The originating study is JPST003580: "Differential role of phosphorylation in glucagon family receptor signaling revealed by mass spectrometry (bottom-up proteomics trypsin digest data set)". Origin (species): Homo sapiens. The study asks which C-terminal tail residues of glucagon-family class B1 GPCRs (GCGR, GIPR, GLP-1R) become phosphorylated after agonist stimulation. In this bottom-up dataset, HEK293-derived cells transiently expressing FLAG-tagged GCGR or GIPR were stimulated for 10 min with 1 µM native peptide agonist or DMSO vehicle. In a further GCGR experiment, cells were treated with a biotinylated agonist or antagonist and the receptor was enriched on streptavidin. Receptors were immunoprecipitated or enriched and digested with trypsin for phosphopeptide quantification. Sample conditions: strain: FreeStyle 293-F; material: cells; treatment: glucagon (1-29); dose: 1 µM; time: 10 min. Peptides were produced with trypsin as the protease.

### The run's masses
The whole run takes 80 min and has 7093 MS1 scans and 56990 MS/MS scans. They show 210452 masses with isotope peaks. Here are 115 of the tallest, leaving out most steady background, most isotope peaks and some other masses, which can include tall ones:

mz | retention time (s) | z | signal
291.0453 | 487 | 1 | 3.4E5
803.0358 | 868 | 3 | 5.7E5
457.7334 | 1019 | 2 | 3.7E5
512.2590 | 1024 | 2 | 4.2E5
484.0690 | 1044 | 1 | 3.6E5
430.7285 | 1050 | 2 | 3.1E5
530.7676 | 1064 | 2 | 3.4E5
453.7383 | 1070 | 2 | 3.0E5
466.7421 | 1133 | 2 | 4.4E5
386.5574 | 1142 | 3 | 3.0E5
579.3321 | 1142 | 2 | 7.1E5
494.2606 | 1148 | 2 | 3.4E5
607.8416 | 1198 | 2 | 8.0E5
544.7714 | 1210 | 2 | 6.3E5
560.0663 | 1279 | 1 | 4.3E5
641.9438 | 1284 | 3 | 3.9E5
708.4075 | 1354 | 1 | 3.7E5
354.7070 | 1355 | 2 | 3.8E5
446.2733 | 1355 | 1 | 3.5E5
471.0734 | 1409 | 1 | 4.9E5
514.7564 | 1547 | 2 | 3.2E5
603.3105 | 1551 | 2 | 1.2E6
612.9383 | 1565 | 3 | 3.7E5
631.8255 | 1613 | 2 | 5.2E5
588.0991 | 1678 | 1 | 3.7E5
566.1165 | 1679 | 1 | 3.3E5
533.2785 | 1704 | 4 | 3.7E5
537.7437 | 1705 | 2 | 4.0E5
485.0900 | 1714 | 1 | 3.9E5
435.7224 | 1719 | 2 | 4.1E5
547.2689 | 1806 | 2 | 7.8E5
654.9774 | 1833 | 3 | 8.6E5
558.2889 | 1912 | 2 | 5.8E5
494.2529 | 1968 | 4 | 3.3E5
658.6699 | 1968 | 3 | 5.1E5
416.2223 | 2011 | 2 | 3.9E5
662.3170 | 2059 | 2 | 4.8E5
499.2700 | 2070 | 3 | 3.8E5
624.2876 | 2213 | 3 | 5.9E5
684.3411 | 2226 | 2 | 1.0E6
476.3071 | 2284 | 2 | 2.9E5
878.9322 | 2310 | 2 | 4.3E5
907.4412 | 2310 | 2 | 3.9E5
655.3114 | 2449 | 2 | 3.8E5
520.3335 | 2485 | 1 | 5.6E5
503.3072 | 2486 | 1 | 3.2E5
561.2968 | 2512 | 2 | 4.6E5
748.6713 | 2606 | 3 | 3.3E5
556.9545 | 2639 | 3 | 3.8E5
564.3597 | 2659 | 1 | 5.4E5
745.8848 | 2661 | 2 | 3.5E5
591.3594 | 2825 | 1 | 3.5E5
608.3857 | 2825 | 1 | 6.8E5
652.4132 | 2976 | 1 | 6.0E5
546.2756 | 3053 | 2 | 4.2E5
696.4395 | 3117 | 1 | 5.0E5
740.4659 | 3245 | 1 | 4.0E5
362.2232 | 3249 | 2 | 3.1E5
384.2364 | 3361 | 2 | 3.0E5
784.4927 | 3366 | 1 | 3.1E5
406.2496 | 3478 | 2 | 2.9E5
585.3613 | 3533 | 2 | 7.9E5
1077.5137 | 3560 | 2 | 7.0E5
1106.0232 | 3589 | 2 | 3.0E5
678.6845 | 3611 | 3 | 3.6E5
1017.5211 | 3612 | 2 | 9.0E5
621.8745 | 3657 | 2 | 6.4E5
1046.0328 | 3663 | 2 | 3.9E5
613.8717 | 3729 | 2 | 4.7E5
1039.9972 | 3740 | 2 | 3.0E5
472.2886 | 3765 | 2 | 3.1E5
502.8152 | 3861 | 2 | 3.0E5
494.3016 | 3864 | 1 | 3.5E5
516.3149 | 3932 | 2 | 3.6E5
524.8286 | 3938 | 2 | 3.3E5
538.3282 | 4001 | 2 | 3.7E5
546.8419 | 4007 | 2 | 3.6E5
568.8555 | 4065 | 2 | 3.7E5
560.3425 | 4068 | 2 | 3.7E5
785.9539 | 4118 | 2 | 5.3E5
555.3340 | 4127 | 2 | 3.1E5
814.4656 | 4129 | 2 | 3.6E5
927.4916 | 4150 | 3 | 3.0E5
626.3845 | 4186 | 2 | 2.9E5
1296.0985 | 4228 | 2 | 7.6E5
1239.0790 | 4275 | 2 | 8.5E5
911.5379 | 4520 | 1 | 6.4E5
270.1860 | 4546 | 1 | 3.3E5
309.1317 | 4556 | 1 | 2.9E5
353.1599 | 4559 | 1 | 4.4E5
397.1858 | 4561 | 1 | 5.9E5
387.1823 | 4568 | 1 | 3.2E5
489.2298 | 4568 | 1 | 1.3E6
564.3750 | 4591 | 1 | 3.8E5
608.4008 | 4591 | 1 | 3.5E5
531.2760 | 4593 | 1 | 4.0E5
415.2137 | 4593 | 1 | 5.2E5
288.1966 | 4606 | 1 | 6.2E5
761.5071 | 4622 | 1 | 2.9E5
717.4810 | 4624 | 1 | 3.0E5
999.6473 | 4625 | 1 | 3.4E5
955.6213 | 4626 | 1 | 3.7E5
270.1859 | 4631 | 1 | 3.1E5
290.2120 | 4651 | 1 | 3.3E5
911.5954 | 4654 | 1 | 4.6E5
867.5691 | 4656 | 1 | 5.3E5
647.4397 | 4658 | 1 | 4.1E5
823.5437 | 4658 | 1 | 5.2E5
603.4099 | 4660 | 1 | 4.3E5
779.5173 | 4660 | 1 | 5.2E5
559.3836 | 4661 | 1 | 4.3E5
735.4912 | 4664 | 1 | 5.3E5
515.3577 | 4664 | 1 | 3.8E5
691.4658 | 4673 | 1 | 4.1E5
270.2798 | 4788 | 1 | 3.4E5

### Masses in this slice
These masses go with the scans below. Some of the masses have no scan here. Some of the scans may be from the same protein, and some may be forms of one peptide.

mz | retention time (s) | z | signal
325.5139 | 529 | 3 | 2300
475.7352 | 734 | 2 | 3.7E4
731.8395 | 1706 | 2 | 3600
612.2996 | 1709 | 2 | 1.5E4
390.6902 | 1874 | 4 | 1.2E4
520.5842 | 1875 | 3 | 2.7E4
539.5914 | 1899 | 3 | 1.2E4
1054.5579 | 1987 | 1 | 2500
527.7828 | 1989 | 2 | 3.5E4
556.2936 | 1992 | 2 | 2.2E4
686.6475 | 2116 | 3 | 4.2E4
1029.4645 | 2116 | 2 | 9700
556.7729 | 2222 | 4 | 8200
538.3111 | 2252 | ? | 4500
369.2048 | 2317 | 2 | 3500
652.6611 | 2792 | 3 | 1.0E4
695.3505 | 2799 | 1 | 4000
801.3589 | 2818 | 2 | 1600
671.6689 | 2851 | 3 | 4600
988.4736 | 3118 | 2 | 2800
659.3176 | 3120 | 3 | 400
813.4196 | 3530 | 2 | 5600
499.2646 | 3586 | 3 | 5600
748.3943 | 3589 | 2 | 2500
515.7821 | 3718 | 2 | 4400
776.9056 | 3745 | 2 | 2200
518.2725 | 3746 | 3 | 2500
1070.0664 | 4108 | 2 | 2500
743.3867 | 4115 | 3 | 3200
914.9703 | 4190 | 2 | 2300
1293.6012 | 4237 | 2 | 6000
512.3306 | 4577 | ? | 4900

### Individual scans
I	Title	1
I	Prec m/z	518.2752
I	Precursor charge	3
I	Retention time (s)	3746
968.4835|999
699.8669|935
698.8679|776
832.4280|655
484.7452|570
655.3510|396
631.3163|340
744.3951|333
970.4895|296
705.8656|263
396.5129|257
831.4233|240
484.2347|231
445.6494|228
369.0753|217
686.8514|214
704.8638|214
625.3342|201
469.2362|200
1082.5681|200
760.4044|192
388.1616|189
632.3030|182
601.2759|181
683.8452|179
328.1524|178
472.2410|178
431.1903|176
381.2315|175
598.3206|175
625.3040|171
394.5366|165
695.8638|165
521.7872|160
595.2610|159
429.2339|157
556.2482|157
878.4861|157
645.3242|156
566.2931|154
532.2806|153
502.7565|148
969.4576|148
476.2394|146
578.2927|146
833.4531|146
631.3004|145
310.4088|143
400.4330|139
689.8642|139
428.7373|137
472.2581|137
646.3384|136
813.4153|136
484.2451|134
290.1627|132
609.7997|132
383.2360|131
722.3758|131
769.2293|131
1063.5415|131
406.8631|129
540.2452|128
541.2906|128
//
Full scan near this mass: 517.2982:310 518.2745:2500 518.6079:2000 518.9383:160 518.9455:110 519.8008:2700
Fragment ions:
m/z 968.4835: y8
m/z 698.8679: y12++
m/z 484.7452: y8++
m/z 655.3510: y11++
m/z 631.3163: y5
m/z 744.3951: y6
m/z 831.4233: y7
m/z 472.2410: b4
m/z 429.2339: int. SDIL
m/z 532.2806: y9-H2O++
m/z 476.2394: y8-NH3++
m/z 689.8642: y12-H2O++
m/z 646.3384: y11-H2O++
m/z 813.4153: y7-H2O
m/z 484.2451: y4
m/z 722.3758: b6
m/z 1063.5415: y9-H2O
m/z 541.2906: y9++
Candidate sequences: {"[+57.0215]-VSDILHSIFSSYK": "85%"}
From: Importin-5 (IPO5, O00410)

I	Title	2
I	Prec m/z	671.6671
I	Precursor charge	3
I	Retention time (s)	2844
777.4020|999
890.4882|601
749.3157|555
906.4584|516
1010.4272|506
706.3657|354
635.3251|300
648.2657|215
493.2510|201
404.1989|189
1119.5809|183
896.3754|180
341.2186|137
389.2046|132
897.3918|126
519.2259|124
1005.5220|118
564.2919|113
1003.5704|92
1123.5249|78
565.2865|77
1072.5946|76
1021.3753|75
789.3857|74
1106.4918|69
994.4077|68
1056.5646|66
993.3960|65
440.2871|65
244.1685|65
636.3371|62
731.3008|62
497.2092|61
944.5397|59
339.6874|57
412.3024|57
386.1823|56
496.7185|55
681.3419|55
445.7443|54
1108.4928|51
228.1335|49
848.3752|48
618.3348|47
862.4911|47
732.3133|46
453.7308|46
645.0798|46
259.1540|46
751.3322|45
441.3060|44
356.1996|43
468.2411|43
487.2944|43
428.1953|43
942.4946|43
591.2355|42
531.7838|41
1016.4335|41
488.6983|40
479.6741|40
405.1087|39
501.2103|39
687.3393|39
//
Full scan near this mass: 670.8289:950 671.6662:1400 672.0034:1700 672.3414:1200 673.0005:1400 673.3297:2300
Fragment ions:
m/z 777.4020: b8
m/z 890.4882: b9
m/z 749.3157: y6
m/z 1010.4272: y8
m/z 706.3657: b7
m/z 635.3251: b6
m/z 648.2657: y5
m/z 493.2510: b4
m/z 404.1989: y3
m/z 896.3754: y7
m/z 341.2186: int. LIN
m/z 389.2046: b8++
m/z 519.2259: y4
m/z 564.2919: b5
m/z 1003.5704: b10
m/z 1123.5249: y9
m/z 1106.4918: y9-NH3
m/z 994.4077: y8-NH3 13C
m/z 993.3960: y8-NH3
m/z 244.1685: y2
m/z 731.3008: y6-H2O
m/z 497.2092: y8-NH3++
m/z 496.7185: y8-H2O++
m/z 445.7443: b9++
m/z 228.1335: b2
m/z 862.4911: a9
m/z 405.1087: int. EDC[+57.0215]
m/z 501.2103: y4-H2O
Candidate sequences: {"VQAH[+57.0215]AAAALINFTEDC[+57.0215]PK": "40%", "[+57.0215]-VQAHAAAALINFTEDC[+57.0215]PK": "30%"}
From: Importin-5 (IPO5, O00410), if the peptide is right

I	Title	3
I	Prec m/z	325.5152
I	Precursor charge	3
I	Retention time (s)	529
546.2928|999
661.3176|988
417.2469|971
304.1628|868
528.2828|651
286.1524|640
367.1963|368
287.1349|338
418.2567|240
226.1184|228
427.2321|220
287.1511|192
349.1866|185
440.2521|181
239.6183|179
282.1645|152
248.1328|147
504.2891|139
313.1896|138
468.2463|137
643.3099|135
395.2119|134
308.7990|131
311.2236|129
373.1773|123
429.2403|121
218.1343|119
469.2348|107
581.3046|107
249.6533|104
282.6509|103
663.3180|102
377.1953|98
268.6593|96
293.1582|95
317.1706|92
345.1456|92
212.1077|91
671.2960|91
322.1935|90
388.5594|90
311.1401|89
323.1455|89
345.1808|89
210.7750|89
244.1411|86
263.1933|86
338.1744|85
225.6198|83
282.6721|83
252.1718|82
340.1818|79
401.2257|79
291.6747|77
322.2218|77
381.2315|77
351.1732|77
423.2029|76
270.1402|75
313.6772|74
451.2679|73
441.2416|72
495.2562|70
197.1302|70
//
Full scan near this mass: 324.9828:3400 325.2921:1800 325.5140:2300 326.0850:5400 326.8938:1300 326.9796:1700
Fragment ions:
m/z 546.2928: y4
m/z 661.3176: y5
m/z 417.2469: y3
m/z 304.1628: y2
m/z 528.2828: y4-H2O
m/z 286.1524: y2-H2O
m/z 287.1349: y2-NH3
m/z 643.3099: y5-H2O
m/z 395.2119: y6++
m/z 429.2403: b3
Candidate sequences: {"[+57.0215]-KKDELER": "90%"}
From: Small ribosomal subunit protein uS7 (RPS5, P46782)

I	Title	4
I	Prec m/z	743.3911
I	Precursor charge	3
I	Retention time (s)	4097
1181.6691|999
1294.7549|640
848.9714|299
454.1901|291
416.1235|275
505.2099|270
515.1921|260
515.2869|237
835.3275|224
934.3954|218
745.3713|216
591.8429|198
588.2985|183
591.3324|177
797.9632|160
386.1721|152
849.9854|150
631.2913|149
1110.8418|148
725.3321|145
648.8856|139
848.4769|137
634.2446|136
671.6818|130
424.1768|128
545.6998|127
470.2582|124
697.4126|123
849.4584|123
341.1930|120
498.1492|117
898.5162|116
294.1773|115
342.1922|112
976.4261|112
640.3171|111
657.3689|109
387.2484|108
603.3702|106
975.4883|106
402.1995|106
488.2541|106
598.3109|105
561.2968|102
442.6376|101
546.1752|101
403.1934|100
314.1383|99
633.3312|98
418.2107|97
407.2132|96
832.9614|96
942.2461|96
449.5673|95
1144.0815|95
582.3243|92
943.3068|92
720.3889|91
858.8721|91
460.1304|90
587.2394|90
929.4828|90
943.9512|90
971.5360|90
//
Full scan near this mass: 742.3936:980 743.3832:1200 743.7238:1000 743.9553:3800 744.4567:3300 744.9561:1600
Fragment ions:
m/z 1181.6691: y9
m/z 1294.7549: y10
m/z 416.1235: b4-H2O
m/z 515.1921: b5-H2O
m/z 835.3275: b8
m/z 934.3954: b9
m/z 745.3713: y5
m/z 591.3324: y9++
m/z 797.9632: y13++
m/z 848.4769: y14++
m/z 634.2446: b6
m/z 697.4126: y11++
m/z 341.1930: y2
m/z 402.1995: int. VTSN
m/z 488.2541: y3
m/z 598.3109: y4-H2O
m/z 582.3243: y9-H2O++
m/z 971.5360: y7
Candidate sequences: {"AC[+57.0215]DSVTSNVLPLLLEQFH[+57.0215]K": "75%"}
From: MMS19 nucleotide excision repair protein homolog (MMS19, Q96T76), if the peptide is right

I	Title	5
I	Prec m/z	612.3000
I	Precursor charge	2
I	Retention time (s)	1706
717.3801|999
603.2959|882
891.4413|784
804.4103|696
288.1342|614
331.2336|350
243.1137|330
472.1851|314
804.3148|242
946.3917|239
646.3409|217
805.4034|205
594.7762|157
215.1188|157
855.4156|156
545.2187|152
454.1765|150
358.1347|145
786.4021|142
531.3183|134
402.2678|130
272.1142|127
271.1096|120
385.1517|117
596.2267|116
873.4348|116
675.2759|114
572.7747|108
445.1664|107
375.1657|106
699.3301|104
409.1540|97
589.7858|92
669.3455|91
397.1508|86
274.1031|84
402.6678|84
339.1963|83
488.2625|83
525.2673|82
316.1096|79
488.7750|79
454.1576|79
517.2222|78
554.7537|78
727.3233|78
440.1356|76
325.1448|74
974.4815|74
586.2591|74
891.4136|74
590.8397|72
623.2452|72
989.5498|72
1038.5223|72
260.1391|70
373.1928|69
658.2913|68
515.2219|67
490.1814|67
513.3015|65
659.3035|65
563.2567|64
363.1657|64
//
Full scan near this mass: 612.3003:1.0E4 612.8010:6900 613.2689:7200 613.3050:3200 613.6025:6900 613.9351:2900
Fragment ions:
m/z 717.3801: y7
m/z 603.2959: p-H2O++
m/z 891.4413: y9
m/z 804.4103: y8
m/z 331.2336: y3
m/z 804.3148: b7-H2O
m/z 946.3917: b9-H2O
m/z 646.3409: y6
m/z 786.4021: y8-H2O
m/z 531.3183: y5
m/z 402.2678: y4
m/z 873.4348: y9-H2O
m/z 675.2759: b6-H2O
m/z 274.1031: int. SAD
m/z 1038.5223: y10
m/z 513.3015: y5-H2O
Candidate sequences: {"[+57.0215]-QFSSADEAALK": "90%"}
From: Methylcrotonoyl-CoA carboxylase beta chain, mitochondrial (MCCC2, Q9HCC0)

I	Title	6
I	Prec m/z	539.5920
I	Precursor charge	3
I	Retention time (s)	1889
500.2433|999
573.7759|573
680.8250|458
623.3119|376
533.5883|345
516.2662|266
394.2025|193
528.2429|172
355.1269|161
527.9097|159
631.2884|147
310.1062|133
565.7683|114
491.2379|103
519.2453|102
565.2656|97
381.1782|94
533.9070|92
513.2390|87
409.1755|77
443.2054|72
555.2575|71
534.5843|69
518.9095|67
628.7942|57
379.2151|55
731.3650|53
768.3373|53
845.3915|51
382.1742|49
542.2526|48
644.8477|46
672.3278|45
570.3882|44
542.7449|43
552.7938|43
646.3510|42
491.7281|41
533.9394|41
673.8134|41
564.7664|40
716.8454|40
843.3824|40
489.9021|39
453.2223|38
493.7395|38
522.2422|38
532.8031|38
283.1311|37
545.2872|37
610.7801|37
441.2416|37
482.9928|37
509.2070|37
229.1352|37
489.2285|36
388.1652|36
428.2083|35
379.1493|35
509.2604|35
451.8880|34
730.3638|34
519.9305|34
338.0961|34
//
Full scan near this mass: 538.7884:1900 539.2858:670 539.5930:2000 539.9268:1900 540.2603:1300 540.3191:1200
Fragment ions:
m/z 500.2433: y8++
m/z 573.7759: y9++
m/z 680.8250: y11++
m/z 623.3119: y10++
m/z 533.5883: p-H2O+++
m/z 516.2662: y4
m/z 394.2025: y6++
m/z 355.1269: b3-NH3
m/z 565.7683: y9-NH3++ 13C
m/z 491.2379: y8-H2O++
m/z 565.2656: y9-NH3++
m/z 443.2054: y7-NH3++
m/z 542.2526: b9-H2O++
m/z 542.7449: b9-NH3++
m/z 491.7281: y8-NH3++
m/z 564.7664: y9-H2O++
m/z 493.7395: b8++
m/z 610.7801: b10-H2O++
Candidate sequences: {"[+57.0215]-QADVFPDRDHFGR": "65%"}
From: Methylcrotonoyl-CoA carboxylase beta chain, mitochondrial (MCCC2, Q9HCC0), if the peptide is right

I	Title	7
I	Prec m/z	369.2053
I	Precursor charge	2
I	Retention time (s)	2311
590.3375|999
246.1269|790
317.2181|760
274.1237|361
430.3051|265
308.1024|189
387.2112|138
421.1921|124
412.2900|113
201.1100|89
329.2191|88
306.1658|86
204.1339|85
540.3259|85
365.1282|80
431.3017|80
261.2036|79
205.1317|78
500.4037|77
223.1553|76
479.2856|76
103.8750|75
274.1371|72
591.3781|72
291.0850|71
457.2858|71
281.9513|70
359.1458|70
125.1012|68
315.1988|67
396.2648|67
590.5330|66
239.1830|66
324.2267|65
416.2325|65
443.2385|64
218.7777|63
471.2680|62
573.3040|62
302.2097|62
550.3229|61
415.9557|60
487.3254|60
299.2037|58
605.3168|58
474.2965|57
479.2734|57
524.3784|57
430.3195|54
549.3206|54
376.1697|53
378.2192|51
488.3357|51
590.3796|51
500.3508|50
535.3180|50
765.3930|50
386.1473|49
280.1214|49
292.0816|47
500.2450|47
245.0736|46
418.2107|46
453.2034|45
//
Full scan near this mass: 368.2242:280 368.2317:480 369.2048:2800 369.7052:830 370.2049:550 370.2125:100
Fragment ions:
m/z 246.1269: a3
m/z 317.2181: y3
m/z 274.1237: b3
m/z 421.1921: b4
m/z 204.1339: y2
m/z 535.3180: y5
Candidate sequences: {"AMAFLGK": "35%", "AMAFIGK": "35%"}
From: Protein sel-1 homolog 1 (SEL1L, Q9UBV2) (or a close relative), if the peptide is right

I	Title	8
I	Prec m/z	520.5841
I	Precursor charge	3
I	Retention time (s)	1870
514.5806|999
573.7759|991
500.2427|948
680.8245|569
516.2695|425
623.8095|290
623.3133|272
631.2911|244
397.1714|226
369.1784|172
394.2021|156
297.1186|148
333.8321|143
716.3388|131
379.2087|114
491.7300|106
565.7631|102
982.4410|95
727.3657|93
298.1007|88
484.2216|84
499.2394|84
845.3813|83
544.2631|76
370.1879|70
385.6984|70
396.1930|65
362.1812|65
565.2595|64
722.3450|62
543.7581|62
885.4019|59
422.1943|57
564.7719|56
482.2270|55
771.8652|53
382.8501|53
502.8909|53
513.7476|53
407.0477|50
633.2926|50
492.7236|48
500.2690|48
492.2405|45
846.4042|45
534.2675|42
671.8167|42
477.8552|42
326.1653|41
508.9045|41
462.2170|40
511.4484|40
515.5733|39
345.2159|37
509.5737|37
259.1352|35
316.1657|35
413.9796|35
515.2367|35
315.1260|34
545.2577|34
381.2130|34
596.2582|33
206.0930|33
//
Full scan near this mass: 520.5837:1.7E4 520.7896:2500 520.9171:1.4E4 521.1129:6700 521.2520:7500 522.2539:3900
Fragment ions:
m/z 514.5806: p-H2O+++
m/z 573.7759: y9++
m/z 500.2427: y8++
m/z 680.8245: y11++
m/z 516.2695: y4
m/z 623.8095: y10++ 13C
m/z 623.3133: y10++
m/z 631.2911: y5
m/z 397.1714: b4-NH3
m/z 394.2021: y6++
m/z 297.1186: b3-H2O
m/z 716.3388: y12++
m/z 379.2087: y3
m/z 491.7300: y8-NH3++
m/z 982.4410: y8-NH3
m/z 298.1007: b3-NH3
m/z 499.2394: y4-NH3
m/z 396.1930: b4-H2O
m/z 362.1812: y3-NH3
m/z 565.2595: y9-NH3++
m/z 885.4019: y7-NH3
m/z 564.7719: y9-H2O++
m/z 671.8167: y11-H2O++
m/z 315.1260: b3
Candidate sequences: {"QADVFPDRDHFGR": "99%"}
From: Methylcrotonoyl-CoA carboxylase beta chain, mitochondrial (MCCC2, Q9HCC0)

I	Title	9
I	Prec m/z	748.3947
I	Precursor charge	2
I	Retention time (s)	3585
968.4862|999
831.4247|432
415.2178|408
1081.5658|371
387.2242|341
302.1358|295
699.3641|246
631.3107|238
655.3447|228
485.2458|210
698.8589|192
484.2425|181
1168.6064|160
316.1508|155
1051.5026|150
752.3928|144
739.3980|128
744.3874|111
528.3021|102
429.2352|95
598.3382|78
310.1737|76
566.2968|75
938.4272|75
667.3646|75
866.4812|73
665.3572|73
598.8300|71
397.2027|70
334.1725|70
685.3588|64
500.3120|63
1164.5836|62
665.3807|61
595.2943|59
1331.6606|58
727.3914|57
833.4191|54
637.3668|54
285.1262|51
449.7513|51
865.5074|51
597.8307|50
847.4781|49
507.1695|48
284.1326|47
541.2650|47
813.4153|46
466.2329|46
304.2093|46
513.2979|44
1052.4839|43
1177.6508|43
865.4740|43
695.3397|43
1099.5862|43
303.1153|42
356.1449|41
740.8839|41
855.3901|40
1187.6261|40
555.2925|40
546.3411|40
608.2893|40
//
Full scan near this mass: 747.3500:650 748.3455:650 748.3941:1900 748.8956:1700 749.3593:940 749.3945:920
Compared with scan 1, this peptide measures about 57.03 Da lighter. The peaks in common include that scan's y4, y5, y6, y7, y8, y11++ and y12++. Moved by the same mass: that scan's b4 to 415.2178, b6 to 665.3572.
Fragment ions:
m/z 968.4862: y8
m/z 831.4247: y7
m/z 415.2178: b4
m/z 1081.5658: y9
m/z 387.2242: a4
m/z 302.1358: b3
m/z 699.3641: y12++ 13C
m/z 631.3107: y5
m/z 655.3447: y11++
m/z 698.8589: y12++
m/z 484.2425: y4
m/z 1168.6064: b11-H2O
m/z 316.1508: int. SDI
m/z 752.3928: b7
m/z 739.3980: p-H2O++
m/z 744.3874: y6
m/z 528.3021: b5
m/z 429.2352: int. SDIL
m/z 310.1737: y2
m/z 665.3572: b6
m/z 397.2027: y3
m/z 1331.6606: b12-H2O
m/z 637.3668: a6
m/z 597.8307: y10++
m/z 847.4781: b8-H2O
m/z 813.4153: y7-H2O
m/z 466.2329: y4-H2O
m/z 865.4740: b8
m/z 1099.5862: b10
Candidate sequences: {"VSDILHSIFSSYK": "99%"}
From: Importin-5 (IPO5, O00410)

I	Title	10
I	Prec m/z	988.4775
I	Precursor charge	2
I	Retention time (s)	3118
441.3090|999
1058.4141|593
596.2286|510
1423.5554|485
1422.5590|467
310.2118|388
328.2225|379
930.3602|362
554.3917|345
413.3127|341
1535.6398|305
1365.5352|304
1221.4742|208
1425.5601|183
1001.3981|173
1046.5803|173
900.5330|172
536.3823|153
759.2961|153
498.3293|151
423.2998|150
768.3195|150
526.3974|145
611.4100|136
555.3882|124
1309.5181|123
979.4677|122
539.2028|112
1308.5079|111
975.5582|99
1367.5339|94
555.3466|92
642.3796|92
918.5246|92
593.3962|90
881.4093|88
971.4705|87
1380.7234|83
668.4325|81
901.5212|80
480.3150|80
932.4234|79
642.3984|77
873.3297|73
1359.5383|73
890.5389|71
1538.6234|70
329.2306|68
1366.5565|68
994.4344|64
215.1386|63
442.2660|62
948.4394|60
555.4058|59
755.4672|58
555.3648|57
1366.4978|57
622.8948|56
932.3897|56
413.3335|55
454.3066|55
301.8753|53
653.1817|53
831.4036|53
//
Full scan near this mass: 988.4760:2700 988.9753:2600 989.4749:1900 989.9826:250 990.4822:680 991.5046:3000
Fragment ions:
m/z 441.3090: b4
m/z 1058.4141: y10
m/z 596.2286: y5
m/z 1423.5554: y14 13C
m/z 1422.5590: y14
m/z 310.2118: b3-H2O
m/z 328.2225: b3
m/z 930.3602: y8
m/z 554.3917: b5
m/z 413.3127: a4
m/z 1535.6398: y15
m/z 1365.5352: y13
m/z 1221.4742: y11
m/z 1001.3981: y9
m/z 1046.5803: b11
m/z 900.5330: b9-H2O
m/z 536.3823: b5-H2O
m/z 759.2961: y6
m/z 423.2998: b4-H2O
m/z 768.3195: y15++
m/z 526.3974: a5
m/z 611.4100: b6
m/z 1309.5181: y12 13C
m/z 979.4677: p-H2O++
m/z 539.2028: y4
m/z 1308.5079: y12
m/z 975.5582: b10
m/z 918.5246: b9
m/z 593.3962: b6-H2O
m/z 881.4093: y17++
m/z 1380.7234: b14
m/z 668.4325: b7
m/z 873.3297: y7
m/z 890.5389: a9
m/z 215.1386: b2
m/z 755.4672: b8
Candidate sequences: {"ITLIIGGSYGAGNYGM[+15.9949]C[+57.0215]GR": "99%"}
From: Methylcrotonoyl-CoA carboxylase beta chain, mitochondrial (MCCC2, Q9HCC0)

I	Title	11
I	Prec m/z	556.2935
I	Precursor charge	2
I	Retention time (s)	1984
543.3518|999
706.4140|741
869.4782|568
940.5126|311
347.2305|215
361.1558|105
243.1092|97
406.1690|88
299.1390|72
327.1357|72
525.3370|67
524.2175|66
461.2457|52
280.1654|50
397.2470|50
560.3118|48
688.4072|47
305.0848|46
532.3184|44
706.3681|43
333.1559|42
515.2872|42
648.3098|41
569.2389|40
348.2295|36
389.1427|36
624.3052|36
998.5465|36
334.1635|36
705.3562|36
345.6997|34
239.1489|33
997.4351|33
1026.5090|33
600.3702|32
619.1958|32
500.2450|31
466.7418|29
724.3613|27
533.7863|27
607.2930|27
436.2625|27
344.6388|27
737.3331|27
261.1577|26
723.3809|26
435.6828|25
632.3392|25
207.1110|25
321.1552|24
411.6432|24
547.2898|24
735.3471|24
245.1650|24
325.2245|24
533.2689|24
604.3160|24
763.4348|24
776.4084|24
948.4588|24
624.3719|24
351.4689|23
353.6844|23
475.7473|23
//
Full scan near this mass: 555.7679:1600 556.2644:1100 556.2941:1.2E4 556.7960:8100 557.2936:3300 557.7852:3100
Fragment ions:
m/z 543.3518: y5
m/z 706.4140: y6
m/z 869.4782: y7
m/z 940.5126: y8
m/z 347.2305: y3
m/z 243.1092: b3
m/z 406.1690: b4
m/z 299.1390: int. YY-CO
m/z 327.1357: int. YY
m/z 525.3370: y5-H2O
m/z 397.2470: int. PVTV
m/z 688.4072: y6-H2O
m/z 569.2389: b5
m/z 547.2898: p-H2O++
Candidate sequences: {"[+57.0215]-GGAYYPVTVK": "70%"}
From: Methylcrotonoyl-CoA carboxylase beta chain, mitochondrial (MCCC2, Q9HCC0), if the peptide is right

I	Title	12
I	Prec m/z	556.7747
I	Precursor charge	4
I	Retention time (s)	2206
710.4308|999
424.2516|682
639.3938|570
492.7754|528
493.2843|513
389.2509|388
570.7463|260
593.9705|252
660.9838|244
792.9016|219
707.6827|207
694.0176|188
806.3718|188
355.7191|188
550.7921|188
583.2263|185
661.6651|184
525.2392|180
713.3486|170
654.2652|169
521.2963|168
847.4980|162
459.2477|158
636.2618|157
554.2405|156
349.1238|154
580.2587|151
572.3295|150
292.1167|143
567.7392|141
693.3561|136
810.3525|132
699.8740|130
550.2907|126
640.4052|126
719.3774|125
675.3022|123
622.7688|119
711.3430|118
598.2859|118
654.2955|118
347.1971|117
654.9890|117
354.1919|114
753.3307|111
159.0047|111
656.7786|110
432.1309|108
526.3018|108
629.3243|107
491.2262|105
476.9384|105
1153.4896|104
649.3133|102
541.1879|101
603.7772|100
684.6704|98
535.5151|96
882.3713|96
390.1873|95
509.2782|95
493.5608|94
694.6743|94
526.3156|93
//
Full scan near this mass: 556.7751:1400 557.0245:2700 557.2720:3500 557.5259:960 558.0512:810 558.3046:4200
Fragment ions:
m/z 710.4308: y6
m/z 424.2516: y7++
m/z 639.3938: y5
m/z 492.7754: y8++
m/z 389.2509: y3
m/z 792.9016: y13++
m/z 694.0176: y18+++
m/z 355.7191: y6++
m/z 847.4980: y7
m/z 459.2477: int. HHAL
m/z 554.2405: b10-H2O++
m/z 699.8740: y12++
m/z 550.2907: y9++
m/z 509.2782: y4-NH3
m/z 526.3156: y4
Candidate sequences: {"[+57.0215]-SGVSDHWALDDHHALHLTR": "45%", "SGVSDH[+57.0215]WALDDHHALHLTR": "20%", "SGVSD[+57.0215]HWALDDHHALHLTR": "5%"}
From: Methylcrotonoyl-CoA carboxylase beta chain, mitochondrial (MCCC2, Q9HCC0), if the peptide is right

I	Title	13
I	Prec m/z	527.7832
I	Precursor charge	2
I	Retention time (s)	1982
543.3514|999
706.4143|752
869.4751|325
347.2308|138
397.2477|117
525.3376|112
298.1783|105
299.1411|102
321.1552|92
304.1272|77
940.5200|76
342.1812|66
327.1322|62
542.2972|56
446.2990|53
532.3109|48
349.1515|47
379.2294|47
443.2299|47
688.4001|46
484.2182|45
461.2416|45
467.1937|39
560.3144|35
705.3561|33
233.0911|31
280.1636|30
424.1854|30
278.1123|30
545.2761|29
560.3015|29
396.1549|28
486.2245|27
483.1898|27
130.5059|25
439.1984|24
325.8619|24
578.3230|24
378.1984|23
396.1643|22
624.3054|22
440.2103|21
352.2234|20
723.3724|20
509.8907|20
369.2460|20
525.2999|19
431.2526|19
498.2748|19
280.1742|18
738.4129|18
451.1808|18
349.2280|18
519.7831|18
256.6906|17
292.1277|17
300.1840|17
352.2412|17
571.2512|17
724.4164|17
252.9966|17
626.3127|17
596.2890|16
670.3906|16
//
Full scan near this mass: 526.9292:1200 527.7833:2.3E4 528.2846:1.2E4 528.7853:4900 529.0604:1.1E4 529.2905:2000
Fragment ions:
m/z 543.3514: y5
m/z 706.4143: y6
m/z 869.4751: y7
m/z 347.2308: y3
m/z 397.2477: int. PVTV
m/z 525.3376: y5-H2O
m/z 298.1783: int. PVT
m/z 299.1411: int. YY-CO
m/z 321.1552: a4
m/z 940.5200: y8
m/z 327.1322: int. YY
m/z 446.2990: y4
m/z 349.1515: b4
m/z 688.4001: y6-H2O
m/z 461.2416: int. YPVT
m/z 280.1636: int. PVT-H2O
m/z 424.1854: int. YYP
m/z 292.1277: int. GAY
Candidate sequences: {"GGAYYPVTVK": "99%"}
From: Methylcrotonoyl-CoA carboxylase beta chain, mitochondrial (MCCC2, Q9HCC0)

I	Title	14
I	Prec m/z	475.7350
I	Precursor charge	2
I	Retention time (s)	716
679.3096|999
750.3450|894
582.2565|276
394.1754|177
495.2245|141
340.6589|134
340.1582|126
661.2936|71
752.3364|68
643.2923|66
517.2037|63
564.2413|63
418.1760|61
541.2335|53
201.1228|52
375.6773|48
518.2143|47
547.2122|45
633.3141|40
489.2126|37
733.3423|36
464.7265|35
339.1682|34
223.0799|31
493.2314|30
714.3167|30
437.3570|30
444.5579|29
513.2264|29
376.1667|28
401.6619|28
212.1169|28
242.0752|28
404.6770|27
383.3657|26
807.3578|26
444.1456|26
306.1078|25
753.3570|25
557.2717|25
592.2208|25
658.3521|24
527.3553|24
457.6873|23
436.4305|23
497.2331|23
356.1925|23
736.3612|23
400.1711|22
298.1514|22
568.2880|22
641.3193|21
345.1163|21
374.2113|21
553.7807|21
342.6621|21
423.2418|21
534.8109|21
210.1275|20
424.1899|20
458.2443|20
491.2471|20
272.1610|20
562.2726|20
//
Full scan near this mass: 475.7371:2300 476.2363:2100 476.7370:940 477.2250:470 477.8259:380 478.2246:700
Fragment ions:
m/z 679.3096: y6
m/z 750.3450: y7
m/z 582.2565: y5
m/z 394.1754: y3
m/z 495.2245: y4
m/z 340.1582: y6++
m/z 661.2936: y6-H2O
m/z 564.2413: y5-H2O
m/z 201.1228: b2
m/z 375.6773: y7++
m/z 376.1667: y3-H2O
m/z 272.1610: b3
Candidate sequences: {"TVAPSTC[+57.0215]SK": "85%", "ISAWC[+57.0215]WK": "10%"}

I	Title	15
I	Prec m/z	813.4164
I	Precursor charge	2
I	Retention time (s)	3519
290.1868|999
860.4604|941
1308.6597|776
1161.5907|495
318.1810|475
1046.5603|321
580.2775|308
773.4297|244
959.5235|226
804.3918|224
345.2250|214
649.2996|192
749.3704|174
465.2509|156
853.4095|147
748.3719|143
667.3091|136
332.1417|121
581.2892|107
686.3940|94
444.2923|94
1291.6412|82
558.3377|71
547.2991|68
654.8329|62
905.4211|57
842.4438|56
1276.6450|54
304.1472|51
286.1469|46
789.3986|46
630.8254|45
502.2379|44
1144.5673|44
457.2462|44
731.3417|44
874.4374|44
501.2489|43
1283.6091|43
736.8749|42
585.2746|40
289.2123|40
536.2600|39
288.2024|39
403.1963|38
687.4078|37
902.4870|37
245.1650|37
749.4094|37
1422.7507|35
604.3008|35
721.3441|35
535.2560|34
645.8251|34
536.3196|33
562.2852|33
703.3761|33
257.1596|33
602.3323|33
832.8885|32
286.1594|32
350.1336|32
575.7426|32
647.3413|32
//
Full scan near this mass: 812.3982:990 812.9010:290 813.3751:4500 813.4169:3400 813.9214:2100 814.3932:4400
Fragment ions:
m/z 290.1868: a2
m/z 860.4604: y8
m/z 1308.6597: y12
m/z 1161.5907: y11
m/z 318.1810: b2
m/z 1046.5603: y10
m/z 580.2775: b4
m/z 773.4297: y7
m/z 959.5235: y9
m/z 345.2250: y3
m/z 649.2996: b5-H2O
m/z 465.2509: b3
m/z 853.4095: b7
m/z 748.3719: b6-H2O
m/z 667.3091: b5
m/z 581.2892: y11++
m/z 686.3940: y6
m/z 444.2923: y4
m/z 1291.6412: y12-NH3
m/z 558.3377: y5
m/z 654.8329: y12++
m/z 842.4438: y8-H2O
m/z 1144.5673: y11-NH3
m/z 288.2024: y2
m/z 645.8251: y12-H2O++
m/z 350.1336: int. FDS
Candidate sequences: {"[+57.0215]-FLFDSVSSQNVGLR": "75%"}
From: Importin-5 (IPO5, O00410), if the peptide is right

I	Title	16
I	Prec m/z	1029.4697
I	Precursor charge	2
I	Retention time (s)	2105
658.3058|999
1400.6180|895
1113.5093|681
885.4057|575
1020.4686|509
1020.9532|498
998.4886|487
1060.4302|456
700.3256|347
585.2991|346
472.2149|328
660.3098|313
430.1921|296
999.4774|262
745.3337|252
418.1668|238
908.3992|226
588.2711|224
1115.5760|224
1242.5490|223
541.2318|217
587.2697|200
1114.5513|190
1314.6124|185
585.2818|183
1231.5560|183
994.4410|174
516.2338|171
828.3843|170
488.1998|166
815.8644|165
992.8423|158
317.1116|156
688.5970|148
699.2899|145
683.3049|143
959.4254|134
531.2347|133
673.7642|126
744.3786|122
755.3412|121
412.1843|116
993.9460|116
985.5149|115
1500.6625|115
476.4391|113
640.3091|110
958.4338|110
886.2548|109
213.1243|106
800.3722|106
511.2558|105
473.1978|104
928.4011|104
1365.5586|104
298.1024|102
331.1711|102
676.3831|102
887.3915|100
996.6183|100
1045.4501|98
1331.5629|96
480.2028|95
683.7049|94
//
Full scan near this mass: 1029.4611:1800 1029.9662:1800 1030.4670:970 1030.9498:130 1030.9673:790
Fragment ions:
m/z 658.3058: b7
m/z 1400.6180: y13
m/z 1113.5093: y10
m/z 885.4057: y8
m/z 1020.4686: p-H2O++
m/z 1020.9532: p-NH3++
m/z 998.4886: y9
m/z 1060.4302: b11
m/z 700.3256: y5
m/z 585.2991: y4
m/z 472.2149: y3
m/z 430.1921: b5
m/z 745.3337: b8
m/z 1242.5490: y11
m/z 541.2318: b6-H2O
m/z 994.4410: y19++ 13C
m/z 828.3843: y7
m/z 683.3049: y5-NH3
m/z 412.1843: b5-H2O
m/z 993.9460: y19++
m/z 958.4338: y18++
Candidate sequences: {"AATGEEVSAEDLGGADLHC[+57.0215]R": "99%"}
From: Methylcrotonoyl-CoA carboxylase beta chain, mitochondrial (MCCC2, Q9HCC0)

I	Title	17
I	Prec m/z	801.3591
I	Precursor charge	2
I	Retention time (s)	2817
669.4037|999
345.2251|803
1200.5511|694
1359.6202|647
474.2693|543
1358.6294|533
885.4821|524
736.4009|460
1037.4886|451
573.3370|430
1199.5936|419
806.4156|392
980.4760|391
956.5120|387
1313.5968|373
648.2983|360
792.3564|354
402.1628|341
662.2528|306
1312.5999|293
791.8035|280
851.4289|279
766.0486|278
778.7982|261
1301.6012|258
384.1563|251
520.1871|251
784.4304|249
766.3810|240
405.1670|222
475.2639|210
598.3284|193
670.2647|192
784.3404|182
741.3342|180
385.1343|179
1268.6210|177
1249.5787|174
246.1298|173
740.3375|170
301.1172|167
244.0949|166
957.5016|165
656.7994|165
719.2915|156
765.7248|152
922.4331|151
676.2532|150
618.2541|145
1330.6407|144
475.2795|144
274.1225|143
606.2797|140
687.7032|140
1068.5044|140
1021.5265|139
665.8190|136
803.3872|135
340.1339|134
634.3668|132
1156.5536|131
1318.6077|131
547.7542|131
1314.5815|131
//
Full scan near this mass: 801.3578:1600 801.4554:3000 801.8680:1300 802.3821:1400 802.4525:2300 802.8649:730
Fragment ions:
m/z 345.2251: y3
m/z 1200.5511: y9
m/z 474.2693: y4
m/z 1358.6294: y11
m/z 736.4009: y6
m/z 1037.4886: y8
m/z 573.3370: y5
m/z 792.3564: p-H2O++
m/z 402.1628: b4
m/z 851.4289: y7
m/z 1301.6012: y10
m/z 384.1563: b4-H2O
m/z 385.1343: b4-NH3
m/z 301.1172: b3
m/z 244.0949: b2
Candidate sequences: {"DQGTYE[+57.0215]DYVEGLR": "70%"}
From: Myosin light polypeptide 6 (MYL6, P60660), if the peptide is right

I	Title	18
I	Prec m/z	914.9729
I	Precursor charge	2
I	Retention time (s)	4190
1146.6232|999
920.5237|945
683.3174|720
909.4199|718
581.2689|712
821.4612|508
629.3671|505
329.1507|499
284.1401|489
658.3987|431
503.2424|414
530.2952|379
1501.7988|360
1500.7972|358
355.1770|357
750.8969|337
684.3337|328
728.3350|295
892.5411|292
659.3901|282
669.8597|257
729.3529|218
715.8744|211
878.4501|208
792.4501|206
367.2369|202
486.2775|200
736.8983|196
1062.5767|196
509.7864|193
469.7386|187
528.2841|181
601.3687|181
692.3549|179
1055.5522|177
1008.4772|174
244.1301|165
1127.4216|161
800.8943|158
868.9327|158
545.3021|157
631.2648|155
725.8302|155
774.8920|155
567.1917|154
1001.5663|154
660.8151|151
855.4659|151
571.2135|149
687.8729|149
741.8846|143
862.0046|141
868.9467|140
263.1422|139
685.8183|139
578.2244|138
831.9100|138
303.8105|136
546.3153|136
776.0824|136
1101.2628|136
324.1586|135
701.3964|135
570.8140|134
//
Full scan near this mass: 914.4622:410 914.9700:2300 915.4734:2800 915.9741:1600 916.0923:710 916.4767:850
Fragment ions:
m/z 1146.6232: b10
m/z 920.5237: b8
m/z 683.3174: y5
m/z 909.4199: y7
m/z 821.4612: b7
m/z 629.3671: int. PGVIYV
m/z 329.1507: y2
m/z 658.3987: b6
m/z 530.2952: int. PGVIY
m/z 1501.7988: b13 13C
m/z 1500.7972: b13
m/z 355.1770: int. PWA
m/z 750.8969: b13++
m/z 367.2369: int. PGVI
m/z 528.2841: b5-NH3
m/z 1008.4772: y8
m/z 545.3021: b5
m/z 741.8846: b13-H2O++
m/z 324.1586: int. PEP
Candidate sequences: {"KYPGVIYVPEPWAFY": "85%"}
From: Ceroid-lipofuscinosis neuronal protein 6 (CLN6, Q9NWW5)

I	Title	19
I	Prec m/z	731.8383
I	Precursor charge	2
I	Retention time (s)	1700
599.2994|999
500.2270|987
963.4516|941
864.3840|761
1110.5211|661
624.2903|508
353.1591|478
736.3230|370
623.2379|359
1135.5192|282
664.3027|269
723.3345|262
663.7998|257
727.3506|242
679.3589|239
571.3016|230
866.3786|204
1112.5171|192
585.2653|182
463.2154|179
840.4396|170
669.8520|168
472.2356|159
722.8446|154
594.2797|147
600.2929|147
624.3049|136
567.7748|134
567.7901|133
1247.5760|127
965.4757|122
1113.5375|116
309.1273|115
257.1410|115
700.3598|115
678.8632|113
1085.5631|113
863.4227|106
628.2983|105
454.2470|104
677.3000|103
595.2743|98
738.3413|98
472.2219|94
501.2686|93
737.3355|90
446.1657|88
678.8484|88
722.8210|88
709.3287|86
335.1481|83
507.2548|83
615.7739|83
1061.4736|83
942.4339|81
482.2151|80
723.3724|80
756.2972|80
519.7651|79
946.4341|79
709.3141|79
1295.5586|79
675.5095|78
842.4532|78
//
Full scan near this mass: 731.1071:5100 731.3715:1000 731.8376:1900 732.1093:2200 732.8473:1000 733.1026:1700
Fragment ions:
m/z 599.2994: b5
m/z 500.2270: b4
m/z 963.4516: y7
m/z 864.3840: y6
m/z 1110.5211: y8
m/z 624.2903: y9++
m/z 353.1591: b3
m/z 736.3230: y5
m/z 623.2379: y4
m/z 723.3345: p-NH3++
m/z 727.3506: b6
m/z 571.3016: a5
m/z 463.2154: y3
m/z 840.4396: b7
m/z 1247.5760: y9
m/z 722.8210: p-H2O++
m/z 709.3287: b6-H2O
m/z 335.1481: b3-H2O
m/z 615.7739: y9-NH3++
m/z 482.2151: b4-H2O
m/z 946.4341: y7-NH3
Candidate sequences: {"[+57.0215]-GTHFVQLC[+57.0215]C[+57.0215]QR": "70%"}
From: Methylcrotonoyl-CoA carboxylase beta chain, mitochondrial (MCCC2, Q9HCC0), if the peptide is right

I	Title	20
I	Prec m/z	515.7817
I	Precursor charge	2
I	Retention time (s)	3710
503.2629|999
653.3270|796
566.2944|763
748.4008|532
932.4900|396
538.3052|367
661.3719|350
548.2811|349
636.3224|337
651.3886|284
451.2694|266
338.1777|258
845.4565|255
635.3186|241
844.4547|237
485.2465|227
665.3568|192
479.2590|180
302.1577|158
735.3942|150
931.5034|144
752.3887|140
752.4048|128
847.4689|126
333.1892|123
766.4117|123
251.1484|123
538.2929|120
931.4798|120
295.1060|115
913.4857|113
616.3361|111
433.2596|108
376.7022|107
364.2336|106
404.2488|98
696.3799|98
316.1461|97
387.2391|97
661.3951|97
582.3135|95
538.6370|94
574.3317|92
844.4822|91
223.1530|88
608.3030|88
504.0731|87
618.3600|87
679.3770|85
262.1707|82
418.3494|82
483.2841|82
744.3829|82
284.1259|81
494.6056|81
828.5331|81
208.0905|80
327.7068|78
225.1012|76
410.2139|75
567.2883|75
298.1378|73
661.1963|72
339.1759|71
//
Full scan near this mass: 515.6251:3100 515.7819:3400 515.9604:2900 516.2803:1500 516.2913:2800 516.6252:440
Against scan 9, the neutral mass is about 465.23 Da lighter. Shared peaks include that scan's b6 and b7. Moved by the same mass: scan 9's y8 to 503.2629 (y4 here), y9 to 616.3361 (y5 here).
Fragment ions:
m/z 503.2629: y4
m/z 845.4565: y7 13C
m/z 844.4547: y7
m/z 485.2465: y4-H2O
m/z 665.3568: b6
m/z 479.2590: int. DILH
m/z 752.3887: b7
m/z 847.4689: b8-H2O
m/z 333.1892: b6++
m/z 931.4798: y8
m/z 913.4857: y8-H2O
m/z 616.3361: y5
m/z 376.7022: b7++
m/z 364.2336: int. ILH
m/z 284.1259: b3-H2O
Candidate sequences: {"VSDILHSIF": "90%", "VSDILHSLF": "10%"}
From: Importin-5 (IPO5, O00410) (or a close relative)

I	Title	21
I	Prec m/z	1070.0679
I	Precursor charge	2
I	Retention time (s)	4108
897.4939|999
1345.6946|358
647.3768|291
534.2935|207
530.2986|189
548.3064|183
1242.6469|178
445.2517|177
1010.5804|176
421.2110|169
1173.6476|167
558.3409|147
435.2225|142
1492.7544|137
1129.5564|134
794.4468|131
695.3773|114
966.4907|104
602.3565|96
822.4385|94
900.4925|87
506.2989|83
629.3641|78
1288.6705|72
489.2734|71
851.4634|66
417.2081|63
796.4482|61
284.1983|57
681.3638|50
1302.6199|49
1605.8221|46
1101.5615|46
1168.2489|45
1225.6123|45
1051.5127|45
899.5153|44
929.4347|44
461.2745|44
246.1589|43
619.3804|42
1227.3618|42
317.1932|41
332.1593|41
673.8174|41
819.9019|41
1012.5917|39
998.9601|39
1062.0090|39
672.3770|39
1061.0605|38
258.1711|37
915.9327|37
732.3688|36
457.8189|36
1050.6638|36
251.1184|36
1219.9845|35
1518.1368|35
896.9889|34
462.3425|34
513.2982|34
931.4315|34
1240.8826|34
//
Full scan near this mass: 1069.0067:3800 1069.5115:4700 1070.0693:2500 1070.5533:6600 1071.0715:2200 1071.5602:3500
Fragment ions:
m/z 897.4939: y8
m/z 1345.6946: y12
m/z 647.3768: b6
m/z 534.2935: b5
m/z 1242.6469: b11
m/z 445.2517: y4
m/z 1010.5804: y9
m/z 421.2110: b4
m/z 1173.6476: y10
m/z 558.3409: y5
m/z 435.2225: int. SYAL
m/z 1492.7544: y13
m/z 1129.5564: b10
m/z 794.4468: b7
m/z 966.4907: b9
m/z 506.2989: a5
m/z 629.3641: b6-H2O
m/z 1288.6705: y11
m/z 851.4634: b8
m/z 1605.8221: y14
m/z 1101.5615: a10
m/z 461.2745: int. YALL
m/z 246.1589: y2
m/z 619.3804: a6
m/z 317.1932: y3
m/z 332.1593: b3-H2O
m/z 672.3770: y6
m/z 1061.0605: p-H2O++
Candidate sequences: {"VSYALLFGDYLPQNIQAAR": "99%"}
From: Protein sel-1 homolog 1 (SEL1L, Q9UBV2)

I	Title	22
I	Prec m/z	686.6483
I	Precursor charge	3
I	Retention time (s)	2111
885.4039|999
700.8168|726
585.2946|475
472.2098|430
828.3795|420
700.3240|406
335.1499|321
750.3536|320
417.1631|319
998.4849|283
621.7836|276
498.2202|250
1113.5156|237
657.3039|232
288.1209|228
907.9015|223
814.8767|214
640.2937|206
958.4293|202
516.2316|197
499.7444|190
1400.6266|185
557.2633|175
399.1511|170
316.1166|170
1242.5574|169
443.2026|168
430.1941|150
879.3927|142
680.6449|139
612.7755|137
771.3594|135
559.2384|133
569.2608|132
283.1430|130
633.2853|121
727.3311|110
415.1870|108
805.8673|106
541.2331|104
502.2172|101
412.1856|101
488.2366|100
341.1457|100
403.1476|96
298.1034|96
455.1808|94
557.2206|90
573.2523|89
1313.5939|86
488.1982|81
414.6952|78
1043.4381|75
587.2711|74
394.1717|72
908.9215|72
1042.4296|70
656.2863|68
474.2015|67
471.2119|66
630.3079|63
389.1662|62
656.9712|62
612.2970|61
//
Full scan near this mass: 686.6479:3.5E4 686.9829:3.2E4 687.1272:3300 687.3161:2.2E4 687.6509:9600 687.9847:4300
Same neutral mass as scan 16, in a different charge state and at about the same time. Shared peaks include scan 16's y5, y7, y8, y9, y10, y11, y13 and y18++.
Fragment ions:
m/z 885.4039: y8
m/z 700.8168: y13++
m/z 585.2946: y4
m/z 472.2098: y3
m/z 828.3795: y7
m/z 700.3240: y5
m/z 335.1499: y2
m/z 750.3536: y14++
m/z 417.1631: int. TGEE
m/z 998.4849: y9
m/z 621.7836: y11++
m/z 1113.5156: y10
m/z 657.3039: y12++
m/z 288.1209: int. TGE
m/z 907.9015: y17++
m/z 814.8767: y15++
m/z 640.2937: b7-H2O
m/z 958.4293: y18++
m/z 499.7444: y9++
m/z 1400.6266: y13
m/z 557.2633: y10++
m/z 316.1166: int. GEE
m/z 1242.5574: y11
m/z 443.2026: y8++
m/z 430.1941: b5
m/z 879.3927: y16++
m/z 680.6449: p-H2O+++
m/z 612.7755: y11-H2O++
m/z 771.3594: y6
m/z 559.2384: b6
m/z 283.1430: b4-H2O
m/z 727.3311: b8-H2O
m/z 415.1870: int. GEEV
m/z 805.8673: y15-H2O++
m/z 541.2331: b6-H2O
m/z 412.1856: b5-H2O
m/z 403.1476: int. SAED
m/z 298.1034: int. GEE-H2O
m/z 455.1808: y3-NH3
m/z 1313.5939: y12
m/z 414.6952: y7++
m/z 1043.4381: b11-H2O 13C
m/z 1042.4296: b11-H2O
Candidate sequences: {"AATGEEVSAEDLGGADLHC[+57.0215]R": "99%"}
From: Methylcrotonoyl-CoA carboxylase beta chain, mitochondrial (MCCC2, Q9HCC0)

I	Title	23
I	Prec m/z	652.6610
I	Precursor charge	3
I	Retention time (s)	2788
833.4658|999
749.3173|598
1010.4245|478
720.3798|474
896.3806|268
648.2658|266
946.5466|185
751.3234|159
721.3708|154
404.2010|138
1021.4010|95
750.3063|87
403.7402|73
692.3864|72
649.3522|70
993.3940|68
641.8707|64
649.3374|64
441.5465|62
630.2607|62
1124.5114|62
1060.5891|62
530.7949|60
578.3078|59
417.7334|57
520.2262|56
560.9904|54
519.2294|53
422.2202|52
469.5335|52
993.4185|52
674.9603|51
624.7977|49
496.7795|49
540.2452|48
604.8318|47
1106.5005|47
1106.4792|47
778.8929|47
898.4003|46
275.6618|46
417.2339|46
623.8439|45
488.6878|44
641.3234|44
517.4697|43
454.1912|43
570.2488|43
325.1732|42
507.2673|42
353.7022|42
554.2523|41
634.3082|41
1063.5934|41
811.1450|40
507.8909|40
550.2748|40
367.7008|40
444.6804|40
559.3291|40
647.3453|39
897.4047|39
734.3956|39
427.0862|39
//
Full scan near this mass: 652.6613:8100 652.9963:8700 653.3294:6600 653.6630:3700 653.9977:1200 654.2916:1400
Fragment ions:
m/z 833.4658: b9
m/z 749.3173: y6
m/z 1010.4245: y8
m/z 720.3798: b8
m/z 896.3806: y7
m/z 648.2658: y5
m/z 946.5466: b10
m/z 404.2010: y3
m/z 692.3864: a8
m/z 993.3940: y8-NH3
m/z 649.3374: b7
m/z 630.2607: y5-H2O
m/z 1060.5891: b11
m/z 530.7949: b11++
m/z 578.3078: b6
m/z 519.2294: y4
m/z 1106.4792: y9-NH3
m/z 417.2339: b9++
m/z 325.1732: b7++
m/z 507.2673: b5
Candidate sequences: {"VQAHAAAALINFTEDC[+57.0215]PK": "99%"}
From: Importin-5 (IPO5, O00410)

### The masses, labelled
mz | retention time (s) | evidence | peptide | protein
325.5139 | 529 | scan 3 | [+57.0215]-KKDELER | RPS5
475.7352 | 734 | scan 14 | TVAPSTC[+57.0215]SK | -
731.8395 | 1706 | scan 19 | [+57.0215]-GTHFVQLC[+57.0215]C[+57.0215]QR (uncertain) | MCCC2, if the peptide is right
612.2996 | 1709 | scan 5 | [+57.0215]-QFSSADEAALK | MCCC2
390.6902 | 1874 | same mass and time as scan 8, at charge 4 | QADVFPDRDHFGR | MCCC2
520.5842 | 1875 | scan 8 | QADVFPDRDHFGR | MCCC2
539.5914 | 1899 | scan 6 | [+57.0215]-QADVFPDRDHFGR (uncertain) | MCCC2, if the peptide is right
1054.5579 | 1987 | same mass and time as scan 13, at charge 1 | GGAYYPVTVK | MCCC2
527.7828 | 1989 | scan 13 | GGAYYPVTVK | MCCC2
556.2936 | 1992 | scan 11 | [+57.0215]-GGAYYPVTVK (uncertain) | MCCC2, if the peptide is right
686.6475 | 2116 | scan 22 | AATGEEVSAEDLGGADLHC[+57.0215]R | MCCC2
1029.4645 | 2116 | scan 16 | AATGEEVSAEDLGGADLHC[+57.0215]R | MCCC2
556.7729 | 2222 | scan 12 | [+57.0215]-SGVSDHWALDDHHALHLTR (only a guess) | MCCC2, if the peptide is right
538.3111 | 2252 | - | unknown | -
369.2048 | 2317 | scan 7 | AMAFLGK (only a guess) | SEL1L (or a close relative), if the peptide is right
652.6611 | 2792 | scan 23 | VQAHAAAALINFTEDC[+57.0215]PK | IPO5
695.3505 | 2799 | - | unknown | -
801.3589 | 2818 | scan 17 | DQGTYE[+57.0215]DYVEGLR (uncertain) | MYL6, if the peptide is right
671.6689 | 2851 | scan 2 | VQAH[+57.0215]AAAALINFTEDC[+57.0215]PK (only a guess) | IPO5, if the peptide is right
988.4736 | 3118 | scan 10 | ITLIIGGSYGAGNYGM[+15.9949]C[+57.0215]GR | MCCC2
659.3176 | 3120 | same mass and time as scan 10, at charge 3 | ITLIIGGSYGAGNYGM[+15.9949]C[+57.0215]GR | MCCC2
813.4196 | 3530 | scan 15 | [+57.0215]-FLFDSVSSQNVGLR (uncertain) | IPO5, if the peptide is right
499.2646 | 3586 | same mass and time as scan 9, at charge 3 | VSDILHSIFSSYK | IPO5
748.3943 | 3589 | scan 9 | VSDILHSIFSSYK | IPO5
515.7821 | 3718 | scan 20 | VSDILHSIF | IPO5 (or a close relative)
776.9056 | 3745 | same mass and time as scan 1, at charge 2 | [+57.0215]-VSDILHSIFSSYK | IPO5
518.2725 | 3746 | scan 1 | [+57.0215]-VSDILHSIFSSYK | IPO5
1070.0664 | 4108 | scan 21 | VSYALLFGDYLPQNIQAAR | SEL1L
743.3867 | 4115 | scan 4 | AC[+57.0215]DSVTSNVLPLLLEQFH[+57.0215]K (uncertain) | MMS19, if the peptide is right
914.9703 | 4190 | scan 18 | KYPGVIYVPEPWAFY | CLN6
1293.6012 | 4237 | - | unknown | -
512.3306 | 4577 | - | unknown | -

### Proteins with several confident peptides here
- Scans 1, 9, 20 and 23: 3 peptides of Importin-5 (IPO5, O00410). These scans cover residues 458-475 and 842-854 of its 1097 residues. 1 of the peptides could also come from a close relative. Scans 2 and 15 may belong here too.
- Scans 5, 8, 10, 13, 16 and 22: 5 peptides of Methylcrotonoyl-CoA carboxylase beta chain, mitochondrial (MCCC2, Q9HCC0). These scans cover residues 142-151, 181-193, 249-268, 437-455 and 496-506 of its 563 residues. Scans 6, 11, 12 and 19 may belong here too.